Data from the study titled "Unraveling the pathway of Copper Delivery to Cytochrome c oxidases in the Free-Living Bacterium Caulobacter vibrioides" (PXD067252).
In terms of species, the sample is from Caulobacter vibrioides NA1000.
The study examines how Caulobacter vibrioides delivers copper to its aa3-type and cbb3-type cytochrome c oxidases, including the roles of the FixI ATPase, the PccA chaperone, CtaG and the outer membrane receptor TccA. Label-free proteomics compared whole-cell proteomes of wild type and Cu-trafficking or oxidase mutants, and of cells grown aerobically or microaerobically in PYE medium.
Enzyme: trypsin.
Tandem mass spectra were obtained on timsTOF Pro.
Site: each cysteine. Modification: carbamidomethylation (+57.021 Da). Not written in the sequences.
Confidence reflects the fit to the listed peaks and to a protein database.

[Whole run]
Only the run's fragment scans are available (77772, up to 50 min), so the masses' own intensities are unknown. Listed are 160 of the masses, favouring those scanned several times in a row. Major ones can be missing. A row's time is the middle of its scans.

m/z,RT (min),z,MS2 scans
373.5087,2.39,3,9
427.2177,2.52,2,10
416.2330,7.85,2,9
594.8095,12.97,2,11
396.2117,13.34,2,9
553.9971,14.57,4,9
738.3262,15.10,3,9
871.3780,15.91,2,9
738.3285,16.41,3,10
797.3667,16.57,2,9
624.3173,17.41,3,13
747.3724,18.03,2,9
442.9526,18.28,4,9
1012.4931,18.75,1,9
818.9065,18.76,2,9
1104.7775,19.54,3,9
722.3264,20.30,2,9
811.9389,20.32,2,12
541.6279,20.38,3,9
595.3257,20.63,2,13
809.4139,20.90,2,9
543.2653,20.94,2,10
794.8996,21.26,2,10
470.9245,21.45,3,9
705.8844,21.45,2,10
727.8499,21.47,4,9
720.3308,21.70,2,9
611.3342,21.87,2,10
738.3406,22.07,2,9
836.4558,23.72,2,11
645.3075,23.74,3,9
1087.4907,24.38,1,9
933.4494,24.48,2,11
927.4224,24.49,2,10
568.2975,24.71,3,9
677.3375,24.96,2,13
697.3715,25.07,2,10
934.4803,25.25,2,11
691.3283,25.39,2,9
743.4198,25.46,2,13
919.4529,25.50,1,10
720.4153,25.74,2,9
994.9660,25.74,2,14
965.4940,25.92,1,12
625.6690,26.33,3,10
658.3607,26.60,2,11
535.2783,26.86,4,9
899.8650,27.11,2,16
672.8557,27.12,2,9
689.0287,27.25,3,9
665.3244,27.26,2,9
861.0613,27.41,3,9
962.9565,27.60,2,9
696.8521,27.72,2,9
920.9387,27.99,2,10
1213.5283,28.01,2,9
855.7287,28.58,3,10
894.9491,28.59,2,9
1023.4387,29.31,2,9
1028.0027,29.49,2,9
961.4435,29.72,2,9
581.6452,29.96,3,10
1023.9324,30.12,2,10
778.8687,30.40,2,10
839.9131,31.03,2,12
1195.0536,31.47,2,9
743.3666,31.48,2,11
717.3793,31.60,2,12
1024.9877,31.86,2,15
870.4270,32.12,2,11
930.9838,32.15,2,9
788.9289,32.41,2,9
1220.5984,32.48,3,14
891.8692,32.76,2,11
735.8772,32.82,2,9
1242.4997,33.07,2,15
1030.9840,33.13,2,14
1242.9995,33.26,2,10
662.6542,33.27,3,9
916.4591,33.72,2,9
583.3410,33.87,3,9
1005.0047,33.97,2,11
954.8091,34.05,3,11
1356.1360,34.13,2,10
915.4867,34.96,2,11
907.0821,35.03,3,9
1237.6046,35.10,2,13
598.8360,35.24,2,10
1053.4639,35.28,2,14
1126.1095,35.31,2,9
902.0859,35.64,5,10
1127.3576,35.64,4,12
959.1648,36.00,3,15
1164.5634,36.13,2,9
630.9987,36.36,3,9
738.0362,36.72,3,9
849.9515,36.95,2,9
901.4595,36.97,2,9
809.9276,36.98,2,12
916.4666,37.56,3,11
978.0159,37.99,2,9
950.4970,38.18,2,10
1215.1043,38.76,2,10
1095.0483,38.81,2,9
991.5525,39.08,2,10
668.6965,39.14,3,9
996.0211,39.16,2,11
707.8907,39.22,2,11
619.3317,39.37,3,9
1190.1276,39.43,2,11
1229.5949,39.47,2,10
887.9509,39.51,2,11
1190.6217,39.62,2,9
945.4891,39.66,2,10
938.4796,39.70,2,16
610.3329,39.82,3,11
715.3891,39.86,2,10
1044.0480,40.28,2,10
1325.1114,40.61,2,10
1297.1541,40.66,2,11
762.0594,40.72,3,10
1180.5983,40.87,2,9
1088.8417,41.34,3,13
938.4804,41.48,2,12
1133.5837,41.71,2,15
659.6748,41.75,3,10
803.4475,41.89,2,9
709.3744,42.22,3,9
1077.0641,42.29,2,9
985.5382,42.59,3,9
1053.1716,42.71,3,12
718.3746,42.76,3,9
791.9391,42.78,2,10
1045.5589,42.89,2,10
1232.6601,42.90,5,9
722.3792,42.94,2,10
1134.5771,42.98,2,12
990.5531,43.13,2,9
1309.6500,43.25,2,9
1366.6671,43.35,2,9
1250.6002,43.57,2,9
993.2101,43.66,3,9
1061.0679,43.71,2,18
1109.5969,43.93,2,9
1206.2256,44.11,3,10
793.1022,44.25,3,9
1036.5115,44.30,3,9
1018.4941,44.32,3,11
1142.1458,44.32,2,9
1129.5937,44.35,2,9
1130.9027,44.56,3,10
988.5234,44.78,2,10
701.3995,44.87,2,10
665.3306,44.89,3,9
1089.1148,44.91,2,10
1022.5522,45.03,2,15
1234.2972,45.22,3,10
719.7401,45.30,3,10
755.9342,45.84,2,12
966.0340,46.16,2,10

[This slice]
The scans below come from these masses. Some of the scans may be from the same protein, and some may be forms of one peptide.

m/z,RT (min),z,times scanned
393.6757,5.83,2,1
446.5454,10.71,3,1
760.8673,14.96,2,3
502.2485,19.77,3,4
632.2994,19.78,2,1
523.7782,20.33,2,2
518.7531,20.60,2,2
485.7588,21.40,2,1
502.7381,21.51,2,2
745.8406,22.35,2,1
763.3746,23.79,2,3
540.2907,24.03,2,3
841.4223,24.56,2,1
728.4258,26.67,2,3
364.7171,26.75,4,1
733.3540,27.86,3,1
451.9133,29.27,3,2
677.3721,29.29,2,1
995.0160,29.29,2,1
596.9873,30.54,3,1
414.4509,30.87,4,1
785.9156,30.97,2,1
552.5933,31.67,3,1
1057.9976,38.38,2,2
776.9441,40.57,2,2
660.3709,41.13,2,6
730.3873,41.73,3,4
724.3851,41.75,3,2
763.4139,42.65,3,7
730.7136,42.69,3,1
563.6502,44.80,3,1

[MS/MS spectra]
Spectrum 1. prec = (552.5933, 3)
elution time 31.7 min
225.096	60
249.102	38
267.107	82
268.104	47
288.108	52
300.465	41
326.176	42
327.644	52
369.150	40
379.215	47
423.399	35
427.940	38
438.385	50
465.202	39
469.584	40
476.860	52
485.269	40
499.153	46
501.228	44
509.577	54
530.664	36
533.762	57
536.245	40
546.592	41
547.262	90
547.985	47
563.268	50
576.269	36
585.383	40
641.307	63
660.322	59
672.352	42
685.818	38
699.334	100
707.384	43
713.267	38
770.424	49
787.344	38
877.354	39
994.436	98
Assignment: none found

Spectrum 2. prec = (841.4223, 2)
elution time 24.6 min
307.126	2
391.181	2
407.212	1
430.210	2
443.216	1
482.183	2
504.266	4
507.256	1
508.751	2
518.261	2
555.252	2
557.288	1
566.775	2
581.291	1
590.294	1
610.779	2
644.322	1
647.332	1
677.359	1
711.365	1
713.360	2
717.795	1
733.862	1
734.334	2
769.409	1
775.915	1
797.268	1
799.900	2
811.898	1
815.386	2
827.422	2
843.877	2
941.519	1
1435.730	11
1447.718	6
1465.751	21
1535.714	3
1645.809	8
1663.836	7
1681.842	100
Assignment: RSHHALGANSFIEDK - highly likely
From: Large ribosomal subunit protein bL32 (rpmF, B8GW65)
Fragment annotation: 1681.842 precursor; 504.266 y4; 1535.714 b14; 518.261 b4; 391.181 y3; 507.256 b10-H2O^2; 407.212 b8-NH3^2; 581.291 b11-NH3^2

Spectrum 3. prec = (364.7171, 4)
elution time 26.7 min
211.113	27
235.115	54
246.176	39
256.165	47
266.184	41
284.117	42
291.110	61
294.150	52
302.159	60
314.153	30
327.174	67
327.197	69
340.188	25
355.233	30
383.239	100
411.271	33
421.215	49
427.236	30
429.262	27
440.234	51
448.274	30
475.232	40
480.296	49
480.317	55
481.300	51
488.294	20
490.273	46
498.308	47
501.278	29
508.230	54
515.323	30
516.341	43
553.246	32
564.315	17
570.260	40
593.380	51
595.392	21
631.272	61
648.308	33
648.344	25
Assignment: VTHAQNLVLPHVK - highly likely
From: Sulfite reductase, beta subunit (cysI, A0A0H3C5T3)
Fragment annotation: 383.239 y3; 593.380 y5; 480.296 y4; 246.176 y2

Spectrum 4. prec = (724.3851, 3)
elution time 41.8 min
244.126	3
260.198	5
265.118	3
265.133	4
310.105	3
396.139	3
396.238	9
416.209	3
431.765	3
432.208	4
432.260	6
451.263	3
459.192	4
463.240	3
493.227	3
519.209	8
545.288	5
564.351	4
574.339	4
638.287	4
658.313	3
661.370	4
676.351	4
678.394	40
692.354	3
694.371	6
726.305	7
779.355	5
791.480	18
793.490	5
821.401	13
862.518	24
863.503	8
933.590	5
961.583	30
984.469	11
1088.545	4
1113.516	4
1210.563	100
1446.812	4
Assignment: KGPAPLNLAVPEYEFLSDT[-18.0106]K - about even / KGPAPLNLAVPEYEFLS[-18.0106]DTK - less likely / KGPAPLNLAVPEYEFLSD[-18.0106]TK - less likely
Too few site-determining ions to place the modification firmly.
From: Ubiquinol-cytochrome c reductase iron-sulfur subunit (CCNA_00505, A0A0H3C5K1)
Fragment annotation, taking the likeliest candidate: 1210.563 y10; 678.394 b7; 961.583 b10; 862.518 b9; 791.480 b8; 821.401 y7; 984.469 y8; 396.238 b8^2; 519.209 PEYE internal; 545.288 y5; 933.590 a10; 432.208 y4; 564.351 b6; 661.370 b7-NH3; 1113.516 y9; 451.263 b5; 431.765 b9^2; 692.354 y6

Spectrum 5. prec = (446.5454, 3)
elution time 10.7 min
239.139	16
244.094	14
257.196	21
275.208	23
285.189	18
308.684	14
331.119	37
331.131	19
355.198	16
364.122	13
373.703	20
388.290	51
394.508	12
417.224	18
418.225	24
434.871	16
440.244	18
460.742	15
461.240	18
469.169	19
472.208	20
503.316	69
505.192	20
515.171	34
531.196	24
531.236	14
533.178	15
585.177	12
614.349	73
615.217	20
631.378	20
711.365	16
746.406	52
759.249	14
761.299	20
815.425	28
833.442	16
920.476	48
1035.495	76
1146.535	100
Assignment: SSQDSSDQDLKK - almost certain
From: aminomethyltransferase (gcvT, A0A0H3CD57)
Fragment annotation: 1146.535 y10-NH3; 1035.495 y9; 614.349 y5-NH3; 503.316 y4; 746.406 y6; 388.290 y3; 920.476 y8; 815.425 y7-H2O; 275.208 y2; 257.196 y2-H2O; 472.208 DQDL internal; 505.192 b5; 373.703 y6^2; 631.378 y5; 417.224 y7^2; 833.442 y7; 460.742 y8^2; 244.094 QD internal

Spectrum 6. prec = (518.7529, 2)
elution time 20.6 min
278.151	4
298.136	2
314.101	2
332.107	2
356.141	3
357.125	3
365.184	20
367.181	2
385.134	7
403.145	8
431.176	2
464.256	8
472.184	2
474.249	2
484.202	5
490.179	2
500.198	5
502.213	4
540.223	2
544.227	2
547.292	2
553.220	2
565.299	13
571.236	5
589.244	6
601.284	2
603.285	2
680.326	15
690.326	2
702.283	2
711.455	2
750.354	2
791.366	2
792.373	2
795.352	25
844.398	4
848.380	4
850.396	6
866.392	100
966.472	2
Assignment: AVADDTVSMK - almost certain
From: Ubiquinol-cytochrome c reductase iron-sulfur subunit (CCNA_00505, A0A0H3C5K1)
Fragment annotation: 866.392 y8; 795.352 y7; 365.184 y3; 680.326 y6; 565.299 y5; 403.145 ADDT internal; 464.256 y4; 848.380 y8-H2O; 278.151 y2; 547.292 y5-H2O; 332.107 DDT internal; 431.176 DDTV internal

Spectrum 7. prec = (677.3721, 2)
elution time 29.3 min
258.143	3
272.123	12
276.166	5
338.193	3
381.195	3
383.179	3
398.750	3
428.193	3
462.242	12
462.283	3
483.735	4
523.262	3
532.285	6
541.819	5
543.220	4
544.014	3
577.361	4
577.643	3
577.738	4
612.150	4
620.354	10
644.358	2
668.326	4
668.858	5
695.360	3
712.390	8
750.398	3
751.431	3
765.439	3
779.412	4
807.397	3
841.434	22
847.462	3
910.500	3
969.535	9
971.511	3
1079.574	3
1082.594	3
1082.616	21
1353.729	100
Assignment: DGVLKEHLWTR - almost certain
From: aminomethyltransferase (gcvT, A0A0H3CD57)
Fragment annotation: 1353.729 precursor; 841.434 y6; 1082.616 y8; 272.123 b3; 462.242 y3; 969.535 y7; 712.390 y5; 276.166 y2; 541.819 y8^2; 668.858 precursor-NH3^2; 779.412 b7; 695.360 y5-NH3; 381.195 b7-H2O^2

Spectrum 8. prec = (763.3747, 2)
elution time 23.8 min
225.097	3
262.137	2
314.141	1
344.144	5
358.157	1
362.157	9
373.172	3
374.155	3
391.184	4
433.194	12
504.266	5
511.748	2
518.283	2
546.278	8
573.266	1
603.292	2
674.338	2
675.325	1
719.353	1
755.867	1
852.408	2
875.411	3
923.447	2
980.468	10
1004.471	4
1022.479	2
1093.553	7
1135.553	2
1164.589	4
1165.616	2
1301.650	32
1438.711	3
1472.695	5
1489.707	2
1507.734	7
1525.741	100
Against scan 2, the neutral mass is about 156.10 Da lighter. Shared peaks include that scan's y3 and y4. Moved by the same mass: that scan's b4 to 362.157 (b3 here).
Assignment: SHHALGANSFIEDK - almost certain
From: Large ribosomal subunit protein bL32 (rpmF, B8GW65)
Fragment annotation: 1525.741 precursor; 1301.650 y12; 433.194 b4; 980.468 y9; 362.157 b3; 546.278 b5; 1093.553 y10; 344.144 b3-H2O; 504.266 y4; 391.184 y3; 1164.589 y11; 1004.471 b10-H2O; 225.097 b2; 875.411 b9; 1438.711 y13; 373.172 y3-H2O; 374.155 y3-NH3; 852.408 y7; 674.338 b7; 1135.553 b11; 923.447 y8; 262.137 y2; 518.283 a5; 1022.479 b10; 511.748 b10^2; 358.157 IED internal

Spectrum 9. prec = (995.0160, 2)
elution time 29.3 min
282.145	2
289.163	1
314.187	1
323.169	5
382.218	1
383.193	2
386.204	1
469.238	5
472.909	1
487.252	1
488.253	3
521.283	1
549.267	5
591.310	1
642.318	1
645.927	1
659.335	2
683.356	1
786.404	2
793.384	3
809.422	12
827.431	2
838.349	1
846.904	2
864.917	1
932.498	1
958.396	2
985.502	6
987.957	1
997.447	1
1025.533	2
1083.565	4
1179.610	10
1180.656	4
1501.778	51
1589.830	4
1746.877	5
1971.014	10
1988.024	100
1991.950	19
Assignment: not identified
Some peaks fit a peptide that may have been co-isolated: QLASSPPQPGPTPALEQGGR [z=2] - 289.163 y3; 487.252 b5; 1025.533 y10; 1179.610 y12; 1501.778 y15; 1746.877 y18

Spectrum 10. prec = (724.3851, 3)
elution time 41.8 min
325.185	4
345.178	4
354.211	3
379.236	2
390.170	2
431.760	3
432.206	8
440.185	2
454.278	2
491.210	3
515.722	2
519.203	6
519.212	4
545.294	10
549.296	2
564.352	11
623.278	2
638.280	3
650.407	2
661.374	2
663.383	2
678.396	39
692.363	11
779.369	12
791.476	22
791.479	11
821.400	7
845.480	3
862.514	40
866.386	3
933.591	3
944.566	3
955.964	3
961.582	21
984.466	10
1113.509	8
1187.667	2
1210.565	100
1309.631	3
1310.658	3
Assignment: KGPAPLNLAVPEYEFLSDT[-18.0106]K - about even / KGPAPLNLAVPEYEFLSD[-18.0106]TK - less likely / KGPAPLNLAVPEYEFLS[-18.0106]DTK - less likely
Too few site-determining ions to place the modification firmly.
From: Ubiquinol-cytochrome c reductase iron-sulfur subunit (CCNA_00505, A0A0H3C5K1)
Fragment annotation, taking the likeliest candidate: 1210.565 y10; 862.514 b9; 678.396 b7; 961.582 b10; 791.479 b8; 692.363 y6; 564.352 b6; 984.466 y8; 545.294 y5; 432.206 y4; 1113.509 y9; 821.400 y7; 325.185 PLN internal; 519.212 PEYE internal; 345.178 y3; 933.591 a10; 944.566 b10-NH3; 1309.631 y11; 354.211 b4; 845.480 b9-NH3; 431.760 b9^2; 440.185 YEF internal; 661.374 b7-NH3; 379.236 PAPL internal; 1187.667 b12

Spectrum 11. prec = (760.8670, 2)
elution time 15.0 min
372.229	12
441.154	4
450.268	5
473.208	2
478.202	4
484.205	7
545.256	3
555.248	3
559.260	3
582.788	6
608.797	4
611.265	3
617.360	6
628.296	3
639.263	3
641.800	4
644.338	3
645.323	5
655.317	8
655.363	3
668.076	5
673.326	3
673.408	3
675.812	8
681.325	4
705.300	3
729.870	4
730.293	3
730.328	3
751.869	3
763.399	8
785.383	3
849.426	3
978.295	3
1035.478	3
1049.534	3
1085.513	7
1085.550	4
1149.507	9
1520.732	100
Assignment: AVADDTVSM[+15.9949]KDPQK - highly likely
From: Ubiquinol-cytochrome c reductase iron-sulfur subunit (CCNA_00505, A0A0H3C5K1)
Fragment annotation: 1520.732 precursor; 372.229 y3; 1149.507 b11; 675.812 y12^2; 1085.513 b11-CH4SO; 582.788 y10^2; 849.426 y7; 1049.534 y9; 555.248 b6-H2O; 751.869 precursor-H2O^2

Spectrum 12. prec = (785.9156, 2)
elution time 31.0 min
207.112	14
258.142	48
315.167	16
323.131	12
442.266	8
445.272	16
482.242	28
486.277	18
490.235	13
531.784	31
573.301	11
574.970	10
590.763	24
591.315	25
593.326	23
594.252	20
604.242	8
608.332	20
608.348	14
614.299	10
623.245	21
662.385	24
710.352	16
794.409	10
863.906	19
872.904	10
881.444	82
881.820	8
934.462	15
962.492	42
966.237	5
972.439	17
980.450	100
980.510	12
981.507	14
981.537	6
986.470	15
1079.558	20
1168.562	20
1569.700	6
Assignment: SFEKVVSADYQGLK - highly likely
From: aminomethyltransferase (gcvT, A0A0H3CD57)
Fragment annotation: 881.444 y8; 962.492 y9-H2O; 531.784 y10-NH3^2; 482.242 b9^2; 591.315 b5; 1079.558 y10; 445.272 y4; 608.348 y5; 207.112 a2; 981.507 y9 isotope; 980.510 y9; 573.301 b5-H2O; 794.409 y7

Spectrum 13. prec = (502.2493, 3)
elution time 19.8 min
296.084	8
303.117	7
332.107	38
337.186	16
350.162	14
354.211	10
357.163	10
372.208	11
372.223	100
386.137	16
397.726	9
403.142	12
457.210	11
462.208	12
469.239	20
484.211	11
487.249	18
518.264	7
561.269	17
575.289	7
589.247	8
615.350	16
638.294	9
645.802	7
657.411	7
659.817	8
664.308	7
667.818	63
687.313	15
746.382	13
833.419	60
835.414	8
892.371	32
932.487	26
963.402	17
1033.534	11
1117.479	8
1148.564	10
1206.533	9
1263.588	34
Compared with scan 11, this peptide measures about 15.99 Da lighter. The peaks in common include that scan's y3. Shifted by that mass, divided by the ion's charge: that scan's y7 to 833.419, y9 to 1033.534, y12^2 to 667.818.
Assignment: AVADDTVSMKDPQK - almost certain
From: Ubiquinol-cytochrome c reductase iron-sulfur subunit (CCNA_00505, A0A0H3C5K1)
Fragment annotation: 372.223 y3; 667.818 y12^2; 833.419 y7; 332.107 DDT internal; 1263.588 y11; 932.487 y8; 469.239 y4-H2O; 487.249 y4; 615.350 y5; 746.382 y6; 1033.534 y9; 354.211 y3-H2O; 1148.564 y10

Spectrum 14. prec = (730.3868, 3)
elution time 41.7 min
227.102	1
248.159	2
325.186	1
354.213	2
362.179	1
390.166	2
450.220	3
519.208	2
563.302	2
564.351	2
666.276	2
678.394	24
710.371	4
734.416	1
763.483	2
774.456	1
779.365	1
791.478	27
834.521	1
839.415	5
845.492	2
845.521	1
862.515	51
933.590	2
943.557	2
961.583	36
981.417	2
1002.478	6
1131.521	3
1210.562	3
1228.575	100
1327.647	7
Assignment: KGPAPLNLAVPEYEFLSDTK - almost certain
From: Ubiquinol-cytochrome c reductase iron-sulfur subunit (CCNA_00505, A0A0H3C5K1)
Fragment annotation: 1228.575 y10; 862.515 b9; 961.583 b10; 791.478 b8; 678.394 b7; 1327.647 y11; 1002.478 y8; 839.415 y7; 710.371 y6; 450.220 y4; 1210.562 y10-H2O; 1131.521 y9; 564.351 b6; 933.590 a10; 519.208 PEYE internal; 763.483 a8; 248.159 y2; 845.492 b9-NH3; 563.302 y5; 666.276 PEYEF internal; 354.213 b4; 390.166 PEY internal; 774.456 b8-NH3; 227.102 PE internal; 834.521 a9; 325.186 PLN internal; 779.365 PEYEFL internal

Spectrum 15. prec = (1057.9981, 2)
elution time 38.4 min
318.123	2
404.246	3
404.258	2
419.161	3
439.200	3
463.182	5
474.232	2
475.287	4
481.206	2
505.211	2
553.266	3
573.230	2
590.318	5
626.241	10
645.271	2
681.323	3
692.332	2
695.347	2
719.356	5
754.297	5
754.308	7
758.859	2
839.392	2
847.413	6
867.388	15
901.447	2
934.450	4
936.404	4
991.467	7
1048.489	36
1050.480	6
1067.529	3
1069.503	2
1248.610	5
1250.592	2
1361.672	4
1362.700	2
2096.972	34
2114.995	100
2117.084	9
Assignment: GEEFYQLSLGGSGAEDASIGK - almost certain
From: Sulfite reductase, beta subunit (cysI, A0A0H3C5T3)
Fragment annotation: 2114.995 precursor; 1048.489 y12; 867.388 b7; 626.241 b5; 754.308 b6; 991.467 y11; 847.413 y9; 1050.480 b9-NH3; 719.356 y7; 463.182 b4; 1248.610 y14; 590.318 y6; 475.287 y5; 936.404 b8-H2O; 934.450 y10; 1361.672 y15; 439.200 FYQ internal; 404.246 y4; 839.392 a7

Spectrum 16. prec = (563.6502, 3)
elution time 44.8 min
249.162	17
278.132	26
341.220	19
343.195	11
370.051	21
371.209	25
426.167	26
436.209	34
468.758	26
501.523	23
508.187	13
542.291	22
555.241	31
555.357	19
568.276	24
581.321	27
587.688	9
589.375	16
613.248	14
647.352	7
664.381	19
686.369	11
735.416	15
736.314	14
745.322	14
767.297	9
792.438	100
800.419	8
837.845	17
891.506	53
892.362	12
Assignment: VATAVDQLVGAYLNVR - highly likely
From: Sulfite reductase, beta subunit (cysI, A0A0H3C5T3)
Fragment annotation: 792.438 y7; 891.506 y8; 341.220 QLV internal; 664.381 y5; 735.416 y6; 343.195 b4; 647.352 y5-NH3

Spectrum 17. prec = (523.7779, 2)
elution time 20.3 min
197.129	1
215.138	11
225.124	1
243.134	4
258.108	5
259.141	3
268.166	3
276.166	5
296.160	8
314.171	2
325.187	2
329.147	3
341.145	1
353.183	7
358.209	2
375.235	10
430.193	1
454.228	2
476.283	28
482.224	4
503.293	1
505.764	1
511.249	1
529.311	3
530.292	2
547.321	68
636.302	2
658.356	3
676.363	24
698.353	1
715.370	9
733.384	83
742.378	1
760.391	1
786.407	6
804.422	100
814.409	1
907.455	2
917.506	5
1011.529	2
Assignment: ELAGEATVTR - almost certain
From: aminomethyltransferase (gcvT, A0A0H3CD57)
Fragment annotation: 804.422 y8; 733.384 y7; 547.321 y5; 476.283 y4; 676.363 y6; 215.138 a2; 375.235 y3; 715.370 y7-H2O; 296.160 b3-H2O; 353.183 b4-H2O; 786.407 y8-H2O; 276.166 y2; 258.108 AGE internal; 917.506 y9; 482.224 b5-H2O; 243.134 b2; 658.356 y6-H2O; 529.311 y5-H2O; 259.141 y2-NH3; 329.147 AGEA internal; 314.171 b3; 530.292 y5-NH3; 358.209 y3-NH3; 225.124 b2-H2O

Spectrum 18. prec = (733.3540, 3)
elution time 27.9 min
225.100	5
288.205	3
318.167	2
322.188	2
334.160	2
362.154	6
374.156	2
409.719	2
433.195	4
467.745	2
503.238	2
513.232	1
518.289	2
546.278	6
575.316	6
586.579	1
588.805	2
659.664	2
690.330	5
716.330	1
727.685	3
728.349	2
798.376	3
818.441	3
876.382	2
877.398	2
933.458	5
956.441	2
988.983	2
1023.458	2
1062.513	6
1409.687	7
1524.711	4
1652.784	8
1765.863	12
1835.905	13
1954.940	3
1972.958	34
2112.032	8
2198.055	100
Relative to scan 8, this peptide measures about 672.31 Da heavier. The peaks in common include that scan's b2, b3, b4 and b5. Moved by the same mass: scan 8's y7 to 1524.711 (y13 here), y9 to 1652.784 (y15 here), y10 to 1765.863 (y16 here).
Assignment: SHHALGAN[+0.9840]SFIEDKDTGELR - almost certain
From: Large ribosomal subunit protein bL32 (rpmF, B8GW65)
Fragment annotation: 2198.055 precursor; 1765.863 y16; 1652.784 y15; 1409.687 y12; 362.154 b3; 575.316 y5; 1062.513 y9; 546.278 b5; 225.100 b2; 933.458 y8; 690.330 y6; 433.195 b4; 1524.711 y13; 818.441 y7; 798.376 y14^2; 727.685 precursor-NH3^3; 288.205 y2; 1023.458 b10; 503.238 b10-H2O^2; 876.382 b9; 409.719 y7^2; 334.160 a3; 322.188 HAL internal

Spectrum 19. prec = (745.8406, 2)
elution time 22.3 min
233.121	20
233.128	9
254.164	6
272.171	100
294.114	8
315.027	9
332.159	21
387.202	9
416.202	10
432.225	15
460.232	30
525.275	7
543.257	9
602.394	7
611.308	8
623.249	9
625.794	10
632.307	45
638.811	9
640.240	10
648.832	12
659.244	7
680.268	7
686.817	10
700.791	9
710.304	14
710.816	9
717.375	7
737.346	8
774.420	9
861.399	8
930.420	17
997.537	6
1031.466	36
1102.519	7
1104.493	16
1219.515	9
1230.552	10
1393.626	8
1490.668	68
Assignment: PYAGATAEEVDDPR - almost certain
From: Sulfite reductase, beta subunit (cysI, A0A0H3C5T3)
Fragment annotation: 272.171 y2; 632.307 b7; 1031.466 y9; 332.159 b3; 930.420 y8; 1104.493 b11; 1230.552 y12; 387.202 y3; 1219.515 b12; 233.128 a2; 543.257 b6-H2O; 1393.626 y13; 1102.519 y10; 254.164 y2-H2O

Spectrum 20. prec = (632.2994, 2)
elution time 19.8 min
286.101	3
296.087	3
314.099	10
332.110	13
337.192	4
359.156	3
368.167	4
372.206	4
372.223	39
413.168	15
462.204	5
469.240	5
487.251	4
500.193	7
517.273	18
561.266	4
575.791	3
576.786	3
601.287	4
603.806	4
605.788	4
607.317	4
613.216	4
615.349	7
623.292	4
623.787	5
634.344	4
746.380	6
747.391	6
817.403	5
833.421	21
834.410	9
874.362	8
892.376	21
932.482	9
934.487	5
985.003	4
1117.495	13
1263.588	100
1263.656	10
Against scan 13, the neutral mass is about 241.14 Da lighter. The peaks in common include that scan's y3, y4, y5, y6, y7 and y8.
Assignment: DDTVSMKDPQK - almost certain
From: Ubiquinol-cytochrome c reductase iron-sulfur subunit (CCNA_00505, A0A0H3C5K1)
Fragment annotation: 1263.588 precursor; 372.223 y3; 892.376 b8; 833.421 y7; 517.273 y9^2; 413.168 b4-H2O; 332.110 b3; 1117.495 b10; 314.099 b3-H2O; 932.482 y8; 874.362 b8-H2O; 500.193 b5-H2O; 615.349 y5; 746.380 y6; 469.240 y4-H2O; 462.204 SMKD internal; 623.787 precursor-NH3^2; 487.251 y4; 623.292 precursor-H2O^2

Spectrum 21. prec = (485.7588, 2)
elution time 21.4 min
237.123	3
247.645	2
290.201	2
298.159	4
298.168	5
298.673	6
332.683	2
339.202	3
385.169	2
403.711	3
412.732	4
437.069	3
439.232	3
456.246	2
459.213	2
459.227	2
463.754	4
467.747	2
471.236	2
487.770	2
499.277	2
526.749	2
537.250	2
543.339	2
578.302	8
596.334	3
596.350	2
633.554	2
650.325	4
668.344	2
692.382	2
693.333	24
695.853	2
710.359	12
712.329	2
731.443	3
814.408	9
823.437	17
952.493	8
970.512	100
Assignment: FLDTYRR - highly likely
From: Sulfite reductase, beta subunit (cysI, A0A0H3C5T3)
Fragment annotation: 970.512 precursor; 693.333 y5-NH3; 823.437 y6; 710.359 y5; 578.302 y4-NH3; 298.168 y4^2; 403.711 y6-NH3^2; 459.227 b4-H2O

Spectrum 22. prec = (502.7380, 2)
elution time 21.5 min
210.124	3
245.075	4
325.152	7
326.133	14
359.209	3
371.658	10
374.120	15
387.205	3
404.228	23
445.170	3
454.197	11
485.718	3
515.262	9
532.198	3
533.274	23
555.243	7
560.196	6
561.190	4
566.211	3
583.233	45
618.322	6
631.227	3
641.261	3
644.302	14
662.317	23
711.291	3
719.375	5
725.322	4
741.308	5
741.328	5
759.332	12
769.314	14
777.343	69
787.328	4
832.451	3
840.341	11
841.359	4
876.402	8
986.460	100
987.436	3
Assignment: QVDEEWAK - almost certain
From: Sulfite reductase, beta subunit (cysI, A0A0H3C5T3)
Fragment annotation: 777.343 y6; 583.233 b5-H2O; 404.228 y3; 662.317 y5; 533.274 y4; 374.120 DEE internal; 644.302 y5-H2O; 326.133 b3-NH3; 769.314 b6-H2O; 759.332 y6-H2O; 454.197 b4-H2O; 515.262 y4-H2O; 325.152 b3-H2O; 560.196 DEEW internal; 245.075 DE internal; 787.328 b6; 387.205 y3-NH3; 210.124 b2-H2O; 445.170 EEW internal

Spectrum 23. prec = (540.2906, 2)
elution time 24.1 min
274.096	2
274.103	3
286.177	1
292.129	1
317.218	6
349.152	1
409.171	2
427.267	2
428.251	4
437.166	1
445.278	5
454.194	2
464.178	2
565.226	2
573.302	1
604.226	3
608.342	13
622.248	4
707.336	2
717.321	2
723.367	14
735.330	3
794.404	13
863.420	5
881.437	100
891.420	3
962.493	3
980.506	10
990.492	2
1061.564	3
Relative to scan 12, this peptide measures about 491.25 Da lighter. The peaks in common include scan 12's y4, y5, y7, y8 and y9.
Assignment: VVSADYQGLK - almost certain
From: aminomethyltransferase (gcvT, A0A0H3CD57)
Fragment annotation: 881.437 y8; 723.367 y6; 794.404 y7; 608.342 y5; 980.506 y9; 317.218 y3; 863.420 y8-H2O; 445.278 y4; 428.251 y4-NH3; 962.493 y9-H2O; 274.103 SAD internal; 427.267 y4-H2O; 464.178 DYQG internal; 437.166 SADY internal; 349.152 YQG internal; 292.129 YQ internal; 286.177 b3

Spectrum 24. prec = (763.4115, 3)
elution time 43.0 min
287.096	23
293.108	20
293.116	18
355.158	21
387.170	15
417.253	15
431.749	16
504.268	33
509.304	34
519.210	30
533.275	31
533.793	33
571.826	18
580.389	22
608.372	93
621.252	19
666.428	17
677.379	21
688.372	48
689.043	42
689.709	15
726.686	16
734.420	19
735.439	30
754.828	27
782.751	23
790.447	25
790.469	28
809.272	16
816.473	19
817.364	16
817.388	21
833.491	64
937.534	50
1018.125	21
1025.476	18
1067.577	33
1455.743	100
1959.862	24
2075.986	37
Assignment: GPAPLNLAVPEYEFLSDTKVK - highly likely
From: Ubiquinol-cytochrome c reductase iron-sulfur subunit (CCNA_00505, A0A0H3C5K1)
Fragment annotation: 1455.743 y12; 833.491 b9; 937.534 y8; 688.372 y18^3; 533.793 y9^2; 1067.577 y19^2; 533.275 b6-NH3; 519.210 PEYE internal; 790.469 y7; 677.379 y6; 816.473 b9-NH3; 734.420 b8

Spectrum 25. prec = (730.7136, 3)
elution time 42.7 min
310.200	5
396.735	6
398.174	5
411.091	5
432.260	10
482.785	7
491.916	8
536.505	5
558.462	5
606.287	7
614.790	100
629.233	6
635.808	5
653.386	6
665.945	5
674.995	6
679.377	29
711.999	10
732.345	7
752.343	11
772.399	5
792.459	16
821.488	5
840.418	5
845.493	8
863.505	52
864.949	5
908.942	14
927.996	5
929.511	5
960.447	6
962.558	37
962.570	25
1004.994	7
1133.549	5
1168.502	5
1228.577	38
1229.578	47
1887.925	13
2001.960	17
Against scan 14, this peptide measures about 0.98 Da heavier. Shared peaks include scan 14's y10. Moved by the same mass: that scan's b7 to 679.377, b8 to 792.459, b9 to 863.505, b10 to 962.570.
Assignment: KGPAPLN[+0.9840]LAVPEYEFLSDTK - about even
From: Ubiquinol-cytochrome c reductase iron-sulfur subunit (CCNA_00505, A0A0H3C5K1), if the peptide is right
Fragment annotation: 614.790 y10^2; 863.505 b9; 1229.578 y10 isotope; 1228.577 y10; 679.377 b7; 962.570 b10; 792.459 b8; 432.260 b9^2; 845.493 b9-H2O; 606.287 y10-NH3^2; 396.735 b8^2

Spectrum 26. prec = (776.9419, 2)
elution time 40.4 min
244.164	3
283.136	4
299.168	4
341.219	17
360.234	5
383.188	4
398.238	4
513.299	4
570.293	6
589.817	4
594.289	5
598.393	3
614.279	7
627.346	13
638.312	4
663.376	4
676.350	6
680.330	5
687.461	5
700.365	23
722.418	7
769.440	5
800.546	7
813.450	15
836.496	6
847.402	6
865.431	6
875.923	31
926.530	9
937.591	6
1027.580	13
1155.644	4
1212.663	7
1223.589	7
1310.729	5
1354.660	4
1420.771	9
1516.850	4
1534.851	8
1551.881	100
Assignment: INLGQTLINLNDPK - almost certain
From: Zinc metalloprotease (CCNA_01955, A0A0H3C7U4)
Fragment annotation: 700.365 y6; 341.219 b3; 813.450 y7; 627.346 b6; 1027.580 y9; 926.530 y8; 722.418 b7-H2O; 1212.663 y11; 836.496 b8-NH3; 398.238 b4; 663.376 y12^2; 1155.644 y10; 244.164 y2

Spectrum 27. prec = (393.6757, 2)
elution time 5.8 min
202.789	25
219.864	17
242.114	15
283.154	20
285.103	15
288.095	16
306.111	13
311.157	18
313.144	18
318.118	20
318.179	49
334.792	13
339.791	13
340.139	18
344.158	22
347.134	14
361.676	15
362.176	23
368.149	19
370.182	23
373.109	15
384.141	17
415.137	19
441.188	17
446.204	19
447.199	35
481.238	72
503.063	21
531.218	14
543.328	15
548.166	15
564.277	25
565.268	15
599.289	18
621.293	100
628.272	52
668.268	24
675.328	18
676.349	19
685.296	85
Assignment: TGM[+15.9949]YNGK - almost certain
From: Large ribosomal subunit protein bL32 (rpmF, B8GW65)
Fragment annotation: 621.293 y6-CH4SO; 685.296 y6; 481.238 y4; 628.272 y5; 318.179 y3; 564.277 y5-CH4SO; 668.268 y6-NH3; 242.114 b3-CH4SO; 361.676 precursor-CH4SO^2; 306.111 b3

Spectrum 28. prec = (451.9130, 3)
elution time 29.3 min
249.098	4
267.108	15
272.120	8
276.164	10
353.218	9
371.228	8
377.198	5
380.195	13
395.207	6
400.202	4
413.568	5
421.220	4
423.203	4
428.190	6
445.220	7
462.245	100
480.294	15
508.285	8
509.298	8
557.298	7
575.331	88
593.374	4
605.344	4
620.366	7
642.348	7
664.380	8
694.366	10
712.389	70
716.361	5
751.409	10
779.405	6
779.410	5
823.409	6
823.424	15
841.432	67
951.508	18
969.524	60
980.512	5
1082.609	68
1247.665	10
The same neutral mass as scan 7, at another charge and at about the same time. Recurring here: scan 7's b7, y2, y3, y5, y6, y7 and y8.
Assignment: DGVLKEHLWTR - almost certain
From: aminomethyltransferase (gcvT, A0A0H3CD57)
Fragment annotation: 462.245 y3; 575.331 y4; 712.389 y5; 1082.609 y8; 841.432 y6; 969.524 y7; 951.508 y7-H2O; 823.424 y6-H2O; 267.108 EH internal; 380.195 EHL internal; 751.409 a7; 276.164 y2; 353.218 LKE-H2O internal; 508.285 LKEH internal; 371.228 LKE internal; 642.348 b6; 445.220 y3-NH3; 395.207 KEH internal; 779.405 b7; 421.220 y6^2; 249.098 EH-H2O internal

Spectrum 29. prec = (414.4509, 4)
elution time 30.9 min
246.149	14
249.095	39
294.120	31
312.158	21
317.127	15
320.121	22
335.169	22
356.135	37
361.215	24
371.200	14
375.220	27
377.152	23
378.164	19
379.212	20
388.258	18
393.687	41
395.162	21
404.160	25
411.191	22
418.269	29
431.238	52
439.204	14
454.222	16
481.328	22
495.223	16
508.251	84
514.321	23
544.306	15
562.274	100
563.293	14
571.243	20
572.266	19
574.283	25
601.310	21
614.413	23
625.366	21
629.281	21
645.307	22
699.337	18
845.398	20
Assignment: EHAGLFDVSHMGQAR - highly likely
From: aminomethyltransferase (gcvT, A0A0H3CD57)
Fragment annotation: 562.274 y5; 508.251 b5; 431.238 y4; 393.687 y7^2; 249.095 b2-H2O; 377.152 b4-H2O; 395.162 b4; 699.337 y6; 317.127 MGQ internal

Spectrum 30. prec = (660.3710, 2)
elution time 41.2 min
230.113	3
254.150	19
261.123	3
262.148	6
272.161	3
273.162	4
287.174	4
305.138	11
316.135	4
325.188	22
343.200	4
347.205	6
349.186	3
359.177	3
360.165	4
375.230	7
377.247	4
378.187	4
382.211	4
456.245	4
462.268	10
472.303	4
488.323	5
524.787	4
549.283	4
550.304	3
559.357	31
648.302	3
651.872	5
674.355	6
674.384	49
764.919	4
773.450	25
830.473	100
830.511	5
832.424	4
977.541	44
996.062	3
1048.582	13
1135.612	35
Assignment: ALSAFGVDAIISR - almost certain
From: aminomethyltransferase (gcvT, A0A0H3CD57)
Fragment annotation: 830.473 y8; 674.384 y6; 977.541 y9; 1135.612 y11; 559.357 y5; 773.450 y7; 325.188 b4-H2O; 254.150 b3-H2O; 1048.582 y10; 375.230 y3; 262.148 y2; 488.323 y4; 832.424 b9; 343.200 b4; 524.787 y10^2; 272.161 b3

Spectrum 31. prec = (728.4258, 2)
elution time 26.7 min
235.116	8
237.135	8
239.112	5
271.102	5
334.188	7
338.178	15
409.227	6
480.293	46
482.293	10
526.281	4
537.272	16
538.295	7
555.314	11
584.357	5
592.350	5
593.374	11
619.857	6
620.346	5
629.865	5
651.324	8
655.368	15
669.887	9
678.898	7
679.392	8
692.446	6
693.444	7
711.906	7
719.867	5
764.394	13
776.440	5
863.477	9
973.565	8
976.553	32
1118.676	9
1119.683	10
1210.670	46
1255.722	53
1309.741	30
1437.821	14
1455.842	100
Assignment: VTHAQNLVLPHVK - almost certain
From: Sulfite reductase, beta subunit (cysI, A0A0H3C5T3)
Fragment annotation: 1455.842 precursor; 1255.722 y11; 480.293 y4; 1210.670 b11; 976.553 b9; 1309.741 b12; 537.272 b5; 338.178 b3; 655.368 b12^2; 764.394 b7; 593.374 y5; 1119.683 y10 isotope; 669.887 y12-H2O^2; 1118.676 y10; 863.477 b8; 651.324 b6; 237.135 HV internal; 678.898 y12^2; 334.188 PHV internal; 409.227 b4; 619.857 y11-NH3^2; 692.446 y6; 239.112 TH internal

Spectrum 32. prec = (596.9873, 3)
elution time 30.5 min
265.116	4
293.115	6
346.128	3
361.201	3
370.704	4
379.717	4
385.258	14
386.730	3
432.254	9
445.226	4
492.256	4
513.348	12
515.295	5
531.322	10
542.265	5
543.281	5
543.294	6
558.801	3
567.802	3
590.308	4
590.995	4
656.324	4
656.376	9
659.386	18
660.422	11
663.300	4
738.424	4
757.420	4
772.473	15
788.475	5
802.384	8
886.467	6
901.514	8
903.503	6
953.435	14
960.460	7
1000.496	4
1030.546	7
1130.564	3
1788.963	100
Assignment: RLSGELTEDQFKPLR - highly likely
From: Sulfite reductase, beta subunit (cysI, A0A0H3C5T3)
Fragment annotation: 1788.963 precursor; 385.258 y3; 513.348 y4; 660.422 y5; 656.376 b6; 886.467 b8; 543.294 b5; 903.503 y7; 788.475 y6; 515.295 a5; 757.420 b7; 590.995 precursor-H2O^3; 370.704 b7-NH3^2; 346.128 TED internal
Another precursor seems to contribute: YEELQVTVGR [z=2] - 293.115 b2; 659.386 y6; 663.300 b5; 772.473 y7; 901.514 y8

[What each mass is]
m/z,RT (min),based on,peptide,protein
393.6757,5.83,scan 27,TGM[+15.9949]YNGK,rpmF
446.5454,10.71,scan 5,SSQDSSDQDLKK,gcvT
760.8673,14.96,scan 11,AVADDTVSM[+15.9949]KDPQK,Ubiquinol-cytochrome c reductase iron-sulfur subunit (A0A0H3C5K1)
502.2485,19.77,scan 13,AVADDTVSMKDPQK,Ubiquinol-cytochrome c reductase iron-sulfur subunit (A0A0H3C5K1)
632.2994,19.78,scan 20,DDTVSMKDPQK,Ubiquinol-cytochrome c reductase iron-sulfur subunit (A0A0H3C5K1)
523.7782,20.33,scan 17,ELAGEATVTR,gcvT
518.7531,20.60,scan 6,AVADDTVSMK,Ubiquinol-cytochrome c reductase iron-sulfur subunit (A0A0H3C5K1)
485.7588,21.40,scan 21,FLDTYRR,cysI
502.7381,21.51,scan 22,QVDEEWAK,cysI
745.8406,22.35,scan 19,PYAGATAEEVDDPR,cysI
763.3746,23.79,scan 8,SHHALGANSFIEDK,rpmF
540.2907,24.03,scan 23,VVSADYQGLK,gcvT
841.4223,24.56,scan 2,RSHHALGANSFIEDK,rpmF
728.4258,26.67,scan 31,VTHAQNLVLPHVK,cysI
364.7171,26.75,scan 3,VTHAQNLVLPHVK,cysI
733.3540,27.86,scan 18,SHHALGAN[+0.9840]SFIEDKDTGELR,rpmF
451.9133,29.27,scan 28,DGVLKEHLWTR,gcvT
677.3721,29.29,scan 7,DGVLKEHLWTR,gcvT
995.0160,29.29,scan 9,unassigned,-
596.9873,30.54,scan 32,RLSGELTEDQFKPLR,cysI
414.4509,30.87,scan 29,EHAGLFDVSHMGQAR,gcvT
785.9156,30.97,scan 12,SFEKVVSADYQGLK,gcvT
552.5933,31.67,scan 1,unassigned,-
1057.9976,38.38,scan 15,GEEFYQLSLGGSGAEDASIGK,cysI
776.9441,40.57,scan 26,INLGQTLINLNDPK,Zinc metalloprotease (A0A0H3C7U4)
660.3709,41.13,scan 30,ALSAFGVDAIISR,gcvT
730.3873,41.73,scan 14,KGPAPLNLAVPEYEFLSDTK,Ubiquinol-cytochrome c reductase iron-sulfur subunit (A0A0H3C5K1)
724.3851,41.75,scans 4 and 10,KGPAPLNLAVPEYEFLSDT[-18.0106]K (site uncertain),Ubiquinol-cytochrome c reductase iron-sulfur subunit (A0A0H3C5K1)
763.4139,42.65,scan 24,GPAPLNLAVPEYEFLSDTKVK,Ubiquinol-cytochrome c reductase iron-sulfur subunit (A0A0H3C5K1)
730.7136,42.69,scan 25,KGPAPLN[+0.9840]LAVPEYEFLSDTK (uncertain),"Ubiquinol-cytochrome c reductase iron-sulfur subunit (A0A0H3C5K1), if the peptide is right"
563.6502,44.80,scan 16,VATAVDQLVGAYLNVR,cysI

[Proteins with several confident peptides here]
- Scans 2, 8, 18 and 27: 4 peptides of Large ribosomal subunit protein bL32 (rpmF, B8GW65). These scans cover residues 17-37 and 46-52 of its 60 residues.
- Scans 3, 15, 16, 19, 21, 22, 31 and 32: 7 peptides of Sulfite reductase, beta subunit (cysI, A0A0H3C5T3). These scans cover residues 26-40, 130-143, 266-273, 373-385, 479-499, 510-525 and 531-537 of its 552 residues.
- Scans 4, 6, 10, 11, 13, 14, 20 and 24: 5 peptides of Ubiquinol-cytochrome c reductase iron-sulfur subunit (CCNA_00505, A0A0H3C5K1). These scans cover residues 94-107 and 160-181 of its 183 residues. Scan 25 may belong here too.
- Scans 5, 7, 12, 17, 23, 28, 29 and 30: 7 peptides of aminomethyltransferase (gcvT, A0A0H3CD57). These scans cover residues 2-13, 41-66, 75-88, 137-146 and 181-193 of its 375 residues.